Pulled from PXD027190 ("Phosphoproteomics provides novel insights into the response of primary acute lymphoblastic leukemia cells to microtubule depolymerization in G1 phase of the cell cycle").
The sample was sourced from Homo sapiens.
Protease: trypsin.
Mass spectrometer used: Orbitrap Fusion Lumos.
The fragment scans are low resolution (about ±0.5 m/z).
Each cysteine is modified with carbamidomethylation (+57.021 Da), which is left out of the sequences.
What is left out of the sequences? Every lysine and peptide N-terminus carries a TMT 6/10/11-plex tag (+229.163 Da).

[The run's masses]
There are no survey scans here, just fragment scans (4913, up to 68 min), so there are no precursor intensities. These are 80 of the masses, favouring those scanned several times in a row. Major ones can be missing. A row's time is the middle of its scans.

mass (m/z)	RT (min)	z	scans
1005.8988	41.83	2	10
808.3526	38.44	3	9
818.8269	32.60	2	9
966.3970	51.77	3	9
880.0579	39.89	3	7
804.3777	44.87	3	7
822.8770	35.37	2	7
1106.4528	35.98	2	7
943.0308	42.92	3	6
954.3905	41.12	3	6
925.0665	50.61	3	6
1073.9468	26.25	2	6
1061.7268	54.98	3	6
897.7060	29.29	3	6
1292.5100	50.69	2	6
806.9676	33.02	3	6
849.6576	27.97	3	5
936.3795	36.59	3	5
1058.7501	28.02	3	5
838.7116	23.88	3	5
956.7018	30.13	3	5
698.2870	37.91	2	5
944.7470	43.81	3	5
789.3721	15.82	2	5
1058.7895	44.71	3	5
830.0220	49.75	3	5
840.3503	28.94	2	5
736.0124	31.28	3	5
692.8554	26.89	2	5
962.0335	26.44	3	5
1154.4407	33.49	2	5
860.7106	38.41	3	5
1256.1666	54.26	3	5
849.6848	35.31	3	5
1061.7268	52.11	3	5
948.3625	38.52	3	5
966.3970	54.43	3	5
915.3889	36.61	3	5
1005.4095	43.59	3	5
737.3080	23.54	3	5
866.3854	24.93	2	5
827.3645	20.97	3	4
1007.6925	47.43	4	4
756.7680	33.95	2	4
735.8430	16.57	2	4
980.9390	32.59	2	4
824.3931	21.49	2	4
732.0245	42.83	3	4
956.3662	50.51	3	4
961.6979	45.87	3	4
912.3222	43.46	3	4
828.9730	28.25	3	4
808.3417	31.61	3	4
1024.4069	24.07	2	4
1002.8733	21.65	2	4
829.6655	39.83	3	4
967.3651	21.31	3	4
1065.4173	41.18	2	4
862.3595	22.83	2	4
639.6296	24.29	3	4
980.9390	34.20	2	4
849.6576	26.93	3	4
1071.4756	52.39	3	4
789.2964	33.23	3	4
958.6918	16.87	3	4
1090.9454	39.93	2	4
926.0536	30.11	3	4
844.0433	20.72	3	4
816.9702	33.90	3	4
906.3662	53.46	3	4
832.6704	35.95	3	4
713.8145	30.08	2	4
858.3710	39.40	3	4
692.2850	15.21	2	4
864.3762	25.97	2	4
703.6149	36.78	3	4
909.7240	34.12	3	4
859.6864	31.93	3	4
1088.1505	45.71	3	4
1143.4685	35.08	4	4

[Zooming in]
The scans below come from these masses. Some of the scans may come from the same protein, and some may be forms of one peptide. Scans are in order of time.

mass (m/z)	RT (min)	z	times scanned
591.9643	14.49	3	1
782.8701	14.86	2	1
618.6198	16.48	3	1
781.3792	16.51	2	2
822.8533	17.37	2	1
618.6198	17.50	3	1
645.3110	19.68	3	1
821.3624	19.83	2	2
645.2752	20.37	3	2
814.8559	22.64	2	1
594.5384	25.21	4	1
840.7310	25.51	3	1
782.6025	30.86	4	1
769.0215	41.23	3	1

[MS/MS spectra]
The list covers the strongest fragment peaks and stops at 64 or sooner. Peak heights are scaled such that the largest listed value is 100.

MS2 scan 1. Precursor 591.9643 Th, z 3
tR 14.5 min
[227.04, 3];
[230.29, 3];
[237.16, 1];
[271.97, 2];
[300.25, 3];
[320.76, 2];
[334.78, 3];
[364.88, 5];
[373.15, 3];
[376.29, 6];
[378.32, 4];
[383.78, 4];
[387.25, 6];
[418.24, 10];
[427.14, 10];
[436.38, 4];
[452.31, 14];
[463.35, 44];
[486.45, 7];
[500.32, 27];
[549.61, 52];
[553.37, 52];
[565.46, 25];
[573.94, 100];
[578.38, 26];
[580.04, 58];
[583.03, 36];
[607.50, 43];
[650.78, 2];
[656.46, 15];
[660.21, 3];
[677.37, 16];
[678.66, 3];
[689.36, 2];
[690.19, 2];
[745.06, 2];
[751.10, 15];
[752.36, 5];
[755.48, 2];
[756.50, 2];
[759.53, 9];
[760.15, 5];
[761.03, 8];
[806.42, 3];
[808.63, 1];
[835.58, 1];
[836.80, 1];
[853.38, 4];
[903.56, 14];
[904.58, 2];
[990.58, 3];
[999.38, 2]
Plausible peptides:
1. S[Phospho]RSGSSPEVDSK (tentative)
2. SRS[Phospho]GSSPEVDSK (tentative)
The fragments leave the site open.
Interpreted peaks (best match): b4-H3PO4 2+ 300.25; b3 2+ 320.76; y1 376.29; b6-H3PO4 2+ 387.25; b6-H2O 2+ 427.14; y6 2+ 452.31; y2 463.35; b8-H3PO4 2+ 500.32; b8 2+ 549.61; b2 553.37; y3 578.38; b10-H3PO4 2+ 607.50; b11-H3PO4 2+ 650.78; b10 2+ 656.46; y4 677.37; y5 806.42; b6-H2O 853.38; y6 903.56; y6 isotope 904.58; y7 990.58

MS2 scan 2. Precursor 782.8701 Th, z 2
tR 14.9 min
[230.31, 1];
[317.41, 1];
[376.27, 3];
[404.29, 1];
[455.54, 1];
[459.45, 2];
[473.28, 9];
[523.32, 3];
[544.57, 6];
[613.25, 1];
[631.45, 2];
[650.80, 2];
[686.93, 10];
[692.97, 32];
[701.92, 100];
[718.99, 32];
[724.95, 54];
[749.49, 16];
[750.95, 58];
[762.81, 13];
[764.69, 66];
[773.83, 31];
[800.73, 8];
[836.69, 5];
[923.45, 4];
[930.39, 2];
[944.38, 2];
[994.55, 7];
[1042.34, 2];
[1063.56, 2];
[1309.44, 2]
Plausible peptides:
1. SSS[Phospho]ASSPEM[Oxidation]K (fairly confident)
Interpreted peaks: b2 404.29; b3-H3PO4 473.28; y2 523.32; b5-H3PO4 631.45; y4 749.49; parent-H2O 2+ 773.83; y6 923.45; b8-H3PO4 944.38; y7 994.55; b8 1042.34; y8-H3PO4 1063.56

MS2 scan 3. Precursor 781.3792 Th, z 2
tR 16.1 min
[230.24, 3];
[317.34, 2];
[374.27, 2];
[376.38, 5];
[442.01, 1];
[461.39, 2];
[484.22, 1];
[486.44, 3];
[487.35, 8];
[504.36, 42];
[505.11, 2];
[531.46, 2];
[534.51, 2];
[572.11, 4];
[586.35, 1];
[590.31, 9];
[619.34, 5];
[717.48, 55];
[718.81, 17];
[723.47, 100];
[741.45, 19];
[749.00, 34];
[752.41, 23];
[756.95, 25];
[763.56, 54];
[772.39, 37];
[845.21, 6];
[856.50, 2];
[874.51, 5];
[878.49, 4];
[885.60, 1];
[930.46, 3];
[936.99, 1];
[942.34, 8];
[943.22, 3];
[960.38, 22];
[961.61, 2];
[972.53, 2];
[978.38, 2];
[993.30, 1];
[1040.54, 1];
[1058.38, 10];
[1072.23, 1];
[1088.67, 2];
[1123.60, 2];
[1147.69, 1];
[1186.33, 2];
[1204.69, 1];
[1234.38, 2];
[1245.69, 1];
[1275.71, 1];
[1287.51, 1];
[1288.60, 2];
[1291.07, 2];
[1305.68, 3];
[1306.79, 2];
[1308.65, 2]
Plausible peptides:
1. SGSESS[Phospho]VDQK (tentative)
2. SGSES[Phospho]SVDQK (doubtful)
The fragments leave the site open.
Interpreted peaks (best match): b1 317.34; y1 376.38; b3 461.39; y2-H2O 486.44; y2-NH3 487.35; y2 504.36; b4 590.31; y3 619.34; parent-H2O 2+ 772.39; y6-H3PO4 874.51; b8-H3PO4 960.38; b8 1058.38; b9-H3PO4 1088.67; y9-H3PO4 1147.69

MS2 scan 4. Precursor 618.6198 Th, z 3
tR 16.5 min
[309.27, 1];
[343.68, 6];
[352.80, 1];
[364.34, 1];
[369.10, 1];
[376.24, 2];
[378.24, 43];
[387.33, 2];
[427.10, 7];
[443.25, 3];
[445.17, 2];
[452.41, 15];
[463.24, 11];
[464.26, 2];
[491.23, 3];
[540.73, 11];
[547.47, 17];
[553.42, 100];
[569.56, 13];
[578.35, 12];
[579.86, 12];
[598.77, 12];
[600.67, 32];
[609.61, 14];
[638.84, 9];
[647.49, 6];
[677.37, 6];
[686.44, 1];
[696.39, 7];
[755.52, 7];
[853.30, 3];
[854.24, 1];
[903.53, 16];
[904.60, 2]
Plausible peptides:
1. S[Phospho]RSGSS[Phospho]PEVDSK (tentative)
2. SRS[Phospho]GSS[Phospho]PEVDSK (tentative)
3. SRSGS[Phospho]S[Phospho]PEVDSK (doubtful)
The fragments leave the site open.
Interpreted peaks (best match): b5-H3PO4 2+ 343.68; y1 376.24; b6-H3PO4 2+ 427.10; y6-H2O 2+ 443.25; y6 2+ 452.41; y2 463.24; y2 isotope 464.26; b8-H3PO4 2+ 540.73; b2 553.42; y3 578.35; y9-H2O 2+ 598.77; b9 2+ 638.84; b10-H3PO4 2+ 647.49; y4 677.37; b5-H3PO4 686.44; b10 2+ 696.39; b6-H3PO4 853.30; b6-H3PO4 isotope 854.24; y6 903.53; y6 isotope 904.60

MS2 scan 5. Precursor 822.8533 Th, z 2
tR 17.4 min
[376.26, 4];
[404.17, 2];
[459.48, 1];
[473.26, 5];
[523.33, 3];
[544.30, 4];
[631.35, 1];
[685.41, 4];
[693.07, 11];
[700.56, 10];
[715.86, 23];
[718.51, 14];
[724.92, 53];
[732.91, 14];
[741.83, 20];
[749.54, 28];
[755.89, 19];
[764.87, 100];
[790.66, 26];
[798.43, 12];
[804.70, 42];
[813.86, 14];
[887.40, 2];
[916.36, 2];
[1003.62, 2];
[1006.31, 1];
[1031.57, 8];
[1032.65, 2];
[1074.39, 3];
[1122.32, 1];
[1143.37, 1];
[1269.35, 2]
Compared with scan 2, this peptide measures about 79.97 Da heavier. Recurring here: scan 2's b2, y2 and y4. Moved by the same mass: that scan's b8 to 1122.32, y7 to 1074.39.
Plausible peptides:
1. SSS[Phospho]ASS[Phospho]PEM[Oxidation]K (leaning)
2. S[Phospho]SSASS[Phospho]PEM[Oxidation]K (doubtful)
3. SSSAS[Phospho]S[Phospho]PEM[Oxidation]K (doubtful)
4. SS[Phospho]SASS[Phospho]PEM[Oxidation]K (doubtful)
The fragments leave the site open.
Interpreted peaks (best match): b2 404.17; b3-H3PO4 473.26; y2 523.33; b4-H3PO4 544.30; b5-H3PO4 631.35; y4 749.54; b6-H3PO4 798.43; parent-H2O 2+ 813.86; y7 1074.39; b8 1122.32; b9 1269.35

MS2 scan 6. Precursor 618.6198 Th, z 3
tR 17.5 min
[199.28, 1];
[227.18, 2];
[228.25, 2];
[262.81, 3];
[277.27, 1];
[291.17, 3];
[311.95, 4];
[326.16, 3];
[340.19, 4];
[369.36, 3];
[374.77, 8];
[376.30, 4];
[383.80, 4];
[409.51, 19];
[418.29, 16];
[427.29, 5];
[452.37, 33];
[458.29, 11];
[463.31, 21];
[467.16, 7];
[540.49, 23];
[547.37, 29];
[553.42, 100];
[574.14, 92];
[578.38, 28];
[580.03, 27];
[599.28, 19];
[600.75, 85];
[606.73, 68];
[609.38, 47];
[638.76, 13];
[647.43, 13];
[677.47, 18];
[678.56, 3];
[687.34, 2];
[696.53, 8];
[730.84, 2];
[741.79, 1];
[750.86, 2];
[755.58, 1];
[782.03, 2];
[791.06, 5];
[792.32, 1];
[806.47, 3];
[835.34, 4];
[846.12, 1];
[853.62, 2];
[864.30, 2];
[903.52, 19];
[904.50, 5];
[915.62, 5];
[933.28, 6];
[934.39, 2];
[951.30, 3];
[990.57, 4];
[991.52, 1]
Plausible peptides:
1. S[Phospho]RS[Phospho]GSSPEVDSK (fairly confident)
Interpreted peaks: b3-H3PO4 2+ 311.95; b4-H3PO4 2+ 340.19; a1 369.36; y1 376.30; b5-H3PO4 2+ 383.80; b6-H3PO4 2+ 427.29; y6 2+ 452.37; y2 463.31; b8-H3PO4 2+ 540.49; b2 553.42; y3 578.38; b9 2+ 638.76; b10-H3PO4 2+ 647.43; y4 677.47; y4 isotope 678.56; b10 2+ 696.53; y5 806.47; y6 903.52; y6 isotope 904.50; b6 951.30; y7 990.57; y7 isotope 991.52

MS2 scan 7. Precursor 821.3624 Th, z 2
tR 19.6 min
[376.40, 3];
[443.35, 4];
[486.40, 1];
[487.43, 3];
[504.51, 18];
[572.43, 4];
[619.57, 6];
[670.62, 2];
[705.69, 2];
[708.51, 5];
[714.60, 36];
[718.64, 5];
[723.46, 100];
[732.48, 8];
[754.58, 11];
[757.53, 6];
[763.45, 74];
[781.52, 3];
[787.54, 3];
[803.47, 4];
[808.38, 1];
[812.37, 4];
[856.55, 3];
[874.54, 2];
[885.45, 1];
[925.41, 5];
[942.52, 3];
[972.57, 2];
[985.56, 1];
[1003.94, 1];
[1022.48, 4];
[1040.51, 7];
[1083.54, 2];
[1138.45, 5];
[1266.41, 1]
Plausible peptides:
1. S[Phospho]GSESS[Phospho]VDQK (tentative)
2. SGS[Phospho]ESS[Phospho]VDQK (tentative)
The fragments leave the site open.
Interpreted peaks (best match): y1 376.40; y2-NH3 487.43; y2 504.51; b4-H3PO4 572.43; y3 619.57; b4 670.62; y4 718.64; b5 757.53; y5-H3PO4 787.54; b7-H3PO4 925.41; b8-H3PO4 1040.51; b8 1138.45

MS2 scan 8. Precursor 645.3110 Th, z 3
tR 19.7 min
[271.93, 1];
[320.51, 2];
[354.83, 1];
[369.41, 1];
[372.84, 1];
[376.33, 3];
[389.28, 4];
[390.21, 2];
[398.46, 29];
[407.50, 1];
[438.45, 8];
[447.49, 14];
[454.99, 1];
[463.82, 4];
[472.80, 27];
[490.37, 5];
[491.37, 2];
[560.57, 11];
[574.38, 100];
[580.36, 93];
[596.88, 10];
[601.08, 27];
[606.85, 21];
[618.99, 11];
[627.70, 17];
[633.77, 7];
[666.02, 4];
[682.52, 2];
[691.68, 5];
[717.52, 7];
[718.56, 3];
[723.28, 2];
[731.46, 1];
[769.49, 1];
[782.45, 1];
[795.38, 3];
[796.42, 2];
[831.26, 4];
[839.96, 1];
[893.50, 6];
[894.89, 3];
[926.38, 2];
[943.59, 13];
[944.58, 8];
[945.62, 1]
Plausible peptides:
1. SRS[Phospho]PSS[Phospho]PELNNK (leaning)
2. S[Phospho]RSPSS[Phospho]PELNNK (doubtful)
3. SRS[Phospho]PS[Phospho]SPELNNK (doubtful)
The fragments leave the site open.
Interpreted peaks (best match): y1 376.33; b6-H3PO4 2+ 447.49; y2 490.37; y2 isotope 491.37; b8-H3PO4 2+ 560.57; b8-NH3 2+ 601.08; b9 2+ 666.02; y10-H3PO4 2+ 682.52; y4 717.52; y4 isotope 718.56; b6-H3PO4 893.50; y6 943.59; y6 isotope 944.58

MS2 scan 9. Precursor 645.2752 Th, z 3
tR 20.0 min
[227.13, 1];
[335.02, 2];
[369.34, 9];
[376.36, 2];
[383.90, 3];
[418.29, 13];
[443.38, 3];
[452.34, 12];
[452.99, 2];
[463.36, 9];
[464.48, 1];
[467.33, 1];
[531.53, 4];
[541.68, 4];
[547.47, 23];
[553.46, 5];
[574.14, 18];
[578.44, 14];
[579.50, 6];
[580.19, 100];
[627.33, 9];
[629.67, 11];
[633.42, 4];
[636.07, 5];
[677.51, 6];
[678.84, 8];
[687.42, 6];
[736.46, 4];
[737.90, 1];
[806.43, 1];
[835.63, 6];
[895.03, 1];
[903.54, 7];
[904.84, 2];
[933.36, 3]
Plausible peptides: unassigned

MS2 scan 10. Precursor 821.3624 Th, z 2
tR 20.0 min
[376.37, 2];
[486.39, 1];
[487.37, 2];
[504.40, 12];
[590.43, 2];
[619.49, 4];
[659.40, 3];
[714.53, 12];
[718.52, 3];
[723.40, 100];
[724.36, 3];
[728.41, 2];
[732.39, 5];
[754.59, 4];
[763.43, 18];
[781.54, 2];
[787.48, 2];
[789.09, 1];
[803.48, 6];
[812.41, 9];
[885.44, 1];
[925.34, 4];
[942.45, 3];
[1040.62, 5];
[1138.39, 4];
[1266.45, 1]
Plausible peptides:
1. SGSES[Phospho]S[Phospho]VDQK (fairly confident)
Interpreted peaks: y1 376.37; y2-H2O 486.39; y2-NH3 487.37; y2 504.40; b4 590.43; y3 619.49; b5-H3PO4 659.40; y4 718.52; y5-H3PO4 787.48; parent-H2O 2+ 812.41; b7-H3PO4 925.34; b8-H3PO4 1040.62; b8 1138.39; b9 1266.45

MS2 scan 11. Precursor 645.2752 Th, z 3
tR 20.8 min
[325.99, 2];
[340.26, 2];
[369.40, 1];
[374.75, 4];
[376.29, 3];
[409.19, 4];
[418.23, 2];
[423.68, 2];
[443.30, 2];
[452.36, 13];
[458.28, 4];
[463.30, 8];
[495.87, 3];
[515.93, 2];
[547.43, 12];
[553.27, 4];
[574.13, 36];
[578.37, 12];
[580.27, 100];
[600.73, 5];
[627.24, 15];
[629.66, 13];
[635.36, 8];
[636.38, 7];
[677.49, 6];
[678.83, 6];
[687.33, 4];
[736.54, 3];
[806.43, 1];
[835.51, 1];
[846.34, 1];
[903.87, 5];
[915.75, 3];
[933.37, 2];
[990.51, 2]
Relative to scan 6, this peptide measures about 79.97 Da heavier. Recurring here: scan 6's b2, y1, y2, y3, y4, y5, y6 2+ and y7. Moved by the same mass, divided by the ion's charge: scan 6's b9 2+ to 678.83, b10 2+ to 736.54.
Plausible peptides:
1. S[Phospho]RS[Phospho]GS[Phospho]SPEVDSK (fairly confident)
2. S[Phospho]RS[Phospho]GSS[Phospho]PEVDSK (doubtful)
The fragments leave the site open.
Interpreted peaks (best match): b4-H3PO4 2+ 340.26; y1 376.29; b5-H3PO4 2+ 423.68; y6 2+ 452.36; y2 463.30; y7 2+ 495.87; b7-H3PO4 2+ 515.93; b2 553.27; y3 578.37; b8-H3PO4 2+ 580.27; b8 2+ or b9-H3PO4 2+ 629.66; y4 677.49; b9 2+ 678.83; b10-H3PO4 2+ 687.33; b10 2+ 736.54; y5 806.43; b5-H3PO4 846.34; b6-H3PO4 933.37; y7 990.51

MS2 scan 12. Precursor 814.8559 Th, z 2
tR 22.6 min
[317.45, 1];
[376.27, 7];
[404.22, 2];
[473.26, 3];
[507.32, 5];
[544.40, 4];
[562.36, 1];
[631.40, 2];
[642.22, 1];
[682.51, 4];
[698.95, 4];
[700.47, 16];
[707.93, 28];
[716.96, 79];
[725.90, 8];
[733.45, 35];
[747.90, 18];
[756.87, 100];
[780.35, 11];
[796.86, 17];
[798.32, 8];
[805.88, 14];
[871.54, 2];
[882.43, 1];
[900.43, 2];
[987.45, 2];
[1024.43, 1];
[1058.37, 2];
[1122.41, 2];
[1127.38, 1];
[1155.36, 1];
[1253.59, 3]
Plausible peptides:
1. SSS[Phospho]ASS[Phospho]PEMK (fairly confident)
2. SS[Phospho]SASS[Phospho]PEMK (doubtful)
3. SSSAS[Phospho]S[Phospho]PEMK (doubtful)
The fragments leave the site open.
Interpreted peaks (best match): b2 404.22; b3-H3PO4 473.26; y2 507.32; b4-H3PO4 544.40; b5-H3PO4 631.40; y4 733.45; b6-H3PO4 798.32; parent-H2O 2+ 805.88; y5-H2O 882.43; b8-H3PO4 1024.43; y7 1058.37; b8 1122.41; b9 1253.59

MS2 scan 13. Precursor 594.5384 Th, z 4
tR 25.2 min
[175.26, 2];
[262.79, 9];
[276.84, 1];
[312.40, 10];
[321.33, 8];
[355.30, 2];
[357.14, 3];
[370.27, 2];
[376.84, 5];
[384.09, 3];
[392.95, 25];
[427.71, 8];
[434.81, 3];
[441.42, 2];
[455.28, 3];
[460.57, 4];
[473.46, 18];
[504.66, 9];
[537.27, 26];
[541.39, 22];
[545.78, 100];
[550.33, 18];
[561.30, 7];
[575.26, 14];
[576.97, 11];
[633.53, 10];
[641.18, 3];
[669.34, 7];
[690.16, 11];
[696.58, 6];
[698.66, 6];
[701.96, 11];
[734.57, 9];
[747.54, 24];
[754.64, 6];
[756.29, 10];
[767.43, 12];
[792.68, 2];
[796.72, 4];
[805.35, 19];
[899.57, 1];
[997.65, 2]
Plausible peptides:
1. SSS[Phospho]PVTELASRS[Phospho]PIRQDR (tentative)
2. SS[Phospho]SPVTELASRS[Phospho]PIRQDR (doubtful)
3. S[Phospho]SSPVTELASRS[Phospho]PIRQDR (doubtful)
4. SSS[Phospho]PVTELAS[Phospho]RSPIRQDR (doubtful)
The fragments leave the site open.
Interpreted peaks (best match): y6 2+ or y9-H2O 3+ 392.95; y11 3+ 460.57; y13 3+ 537.27; y10 2+ 633.53; y11-H3PO4 2+ 641.18; y11 2+ 690.16; b17-H3PO4 3+ 701.96; b17 3+ 734.57; b12-H3PO4 2+ 747.54; y12 2+ 754.64; y13-H3PO4 2+ 756.29; b5 or y6-NH3 767.43; y13 2+ or y14-H3PO4 2+ 805.35; b7-H3PO4 899.57

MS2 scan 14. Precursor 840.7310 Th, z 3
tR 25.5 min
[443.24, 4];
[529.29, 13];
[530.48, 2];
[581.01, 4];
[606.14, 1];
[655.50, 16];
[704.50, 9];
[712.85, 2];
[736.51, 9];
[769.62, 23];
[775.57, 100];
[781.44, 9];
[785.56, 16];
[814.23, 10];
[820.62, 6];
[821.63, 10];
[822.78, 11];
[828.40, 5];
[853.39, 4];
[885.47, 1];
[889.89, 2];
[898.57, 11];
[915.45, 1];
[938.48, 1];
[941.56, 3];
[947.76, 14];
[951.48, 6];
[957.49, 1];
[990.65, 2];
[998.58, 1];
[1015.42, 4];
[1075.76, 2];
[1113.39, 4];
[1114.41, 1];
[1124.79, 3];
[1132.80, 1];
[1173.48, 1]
Plausible peptides:
1. SGS[Phospho]SQELDVKPSAS[Phospho]PQER (tentative)
2. S[Phospho]GSSQELDVKPSAS[Phospho]PQER (doubtful)
3. SGSS[Phospho]QELDVKPSAS[Phospho]PQER (doubtful)
The fragments leave the site open.
Interpreted peaks (best match): b3-H3PO4 443.24; y4 529.29; y4 isotope 530.48; y10 2+ 704.50; b10-H3PO4 2+ 736.51; y12-H3PO4 2+ 769.62; b10 2+ 785.56; b12-H3PO4 2+ 828.40; y8-H3PO4 853.39; y15-H3PO4 2+ 941.56; b14-H3PO4 2+ 947.76; y8 951.48; y15 2+ 990.65; b8-H3PO4 1015.42; b8 1113.39; b17-H3PO4 2+ 1124.79

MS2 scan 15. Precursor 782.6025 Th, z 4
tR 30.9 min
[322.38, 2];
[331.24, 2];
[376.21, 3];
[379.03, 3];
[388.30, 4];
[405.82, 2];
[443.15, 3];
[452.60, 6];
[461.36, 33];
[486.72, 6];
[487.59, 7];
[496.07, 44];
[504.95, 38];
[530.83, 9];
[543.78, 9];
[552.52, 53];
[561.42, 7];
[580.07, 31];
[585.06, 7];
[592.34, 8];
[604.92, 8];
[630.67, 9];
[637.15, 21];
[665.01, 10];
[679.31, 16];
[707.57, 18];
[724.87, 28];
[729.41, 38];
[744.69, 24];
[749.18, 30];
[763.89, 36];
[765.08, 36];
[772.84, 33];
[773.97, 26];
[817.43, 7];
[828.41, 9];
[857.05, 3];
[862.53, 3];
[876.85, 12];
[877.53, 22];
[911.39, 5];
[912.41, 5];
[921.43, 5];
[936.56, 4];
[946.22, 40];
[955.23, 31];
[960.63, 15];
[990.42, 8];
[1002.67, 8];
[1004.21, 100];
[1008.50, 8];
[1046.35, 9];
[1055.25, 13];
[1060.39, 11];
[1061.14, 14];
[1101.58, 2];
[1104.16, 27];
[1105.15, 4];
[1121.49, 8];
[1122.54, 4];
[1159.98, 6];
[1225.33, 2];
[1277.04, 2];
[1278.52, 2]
Plausible peptides:
1. AGM[Oxidation]SSNQSISS[Phospho]PVLDAVPRT[Phospho]PS[Phospho]RER (fairly confident)
Interpreted peaks: b3 504.95; y8-H3PO4 2+ or y7 2+ 530.83; y13 3+ 552.52; y9-H3PO4 2+ or y8 2+ 580.07; b5 679.31; y13 2+ 828.41; y14 2+ 876.85; y15-H3PO4 2+ 911.39; y15 2+ 960.63; y16 2+ 1004.21; y18-H3PO4 2+ 1055.25; y17 2+ or y8-H3PO4 1060.39; y7 1061.14; y18 2+ or b9-NH3 1104.16; b9 1121.49; b9 isotope 1122.54

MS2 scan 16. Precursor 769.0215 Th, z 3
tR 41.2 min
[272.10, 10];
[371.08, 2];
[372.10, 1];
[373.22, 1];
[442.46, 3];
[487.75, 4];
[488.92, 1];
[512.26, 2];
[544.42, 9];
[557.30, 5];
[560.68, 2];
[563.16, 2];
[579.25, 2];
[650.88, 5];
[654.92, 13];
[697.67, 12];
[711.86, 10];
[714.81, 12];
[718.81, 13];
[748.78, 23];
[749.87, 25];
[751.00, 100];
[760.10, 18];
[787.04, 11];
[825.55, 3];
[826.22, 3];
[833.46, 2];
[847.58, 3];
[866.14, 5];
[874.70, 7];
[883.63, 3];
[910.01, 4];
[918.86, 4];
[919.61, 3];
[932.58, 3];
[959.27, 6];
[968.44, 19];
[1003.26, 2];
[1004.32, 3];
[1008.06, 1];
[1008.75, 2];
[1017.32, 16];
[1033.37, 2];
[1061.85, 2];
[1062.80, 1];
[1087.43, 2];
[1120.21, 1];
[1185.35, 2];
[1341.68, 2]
Plausible peptides:
1. AGMS[Phospho]SNQSISS[Phospho]PVLDAVPR (tentative)
2. AGMSS[Phospho]NQSISS[Phospho]PVLDAVPR (doubtful)
3. AGMSSNQS[Phospho]ISS[Phospho]PVLDAVPR (doubtful)
The fragments leave the site open.
Interpreted peaks (best match): y2 272.10; y3 371.08; y4 442.46; b9-H3PO4 2+ 544.42; y5 557.30; b12-H2O 2+ 760.10; y15 2+ 825.55; b14-H3PO4 2+ 826.22; b14 2+ 874.70; b15-H3PO4 2+ 883.63; b16-H3PO4 2+ 918.86; b15 2+ 932.58; y18 2+ 1003.26; b17 2+ or b18-H3PO4 2+ 1017.32; y9 1033.37; b9-H3PO4 1087.43; b11-H3PO4 1341.68

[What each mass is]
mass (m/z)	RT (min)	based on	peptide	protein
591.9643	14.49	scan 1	S[Phospho]RSGSSPEVDSK (site uncertain)	SRRM2
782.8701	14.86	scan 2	SSS[Phospho]ASSPEM[Oxidation]K	SRRM2
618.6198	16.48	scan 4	S[Phospho]RSGSS[Phospho]PEVDSK (site uncertain)	SRRM2
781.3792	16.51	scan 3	SGSESS[Phospho]VDQK (site uncertain)	SRRM2
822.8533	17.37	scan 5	SSS[Phospho]ASS[Phospho]PEM[Oxidation]K (site uncertain)	SRRM2
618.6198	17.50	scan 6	S[Phospho]RS[Phospho]GSSPEVDSK	SRRM2
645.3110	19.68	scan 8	SRS[Phospho]PSS[Phospho]PELNNK (site uncertain)	SRRM2
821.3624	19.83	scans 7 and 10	SGSES[Phospho]S[Phospho]VDQK	SRRM2
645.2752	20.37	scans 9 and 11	S[Phospho]RS[Phospho]GS[Phospho]SPEVDSK (site uncertain)	SRRM2
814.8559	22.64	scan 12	SSS[Phospho]ASS[Phospho]PEMK (site uncertain)	SRRM2
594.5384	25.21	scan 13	SSS[Phospho]PVTELASRS[Phospho]PIRQDR (site uncertain)	SRRM2
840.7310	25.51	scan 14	SGS[Phospho]SQELDVKPSAS[Phospho]PQER (site uncertain)	SRRM2
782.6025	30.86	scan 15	AGM[Oxidation]SSNQSISS[Phospho]PVLDAVPRT[Phospho]PS[Phospho]RER	SRRM2
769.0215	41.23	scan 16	AGMS[Phospho]SNQSISS[Phospho]PVLDAVPR (site uncertain)	SRRM2

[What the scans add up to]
- Scans 1, 2, 3, 4, 5, 6, 7, 8, 10, 11, 12, 13, 14, 15 and 16: 8 peptides of Serine/arginine repetitive matrix protein 2 (SRRM2, Q9UQ35). These scans cover residues 1101-1118, 1394-1428, 1497-1508, 1517-1526, 1539-1556 and 1577-1588 of its 2752 residues.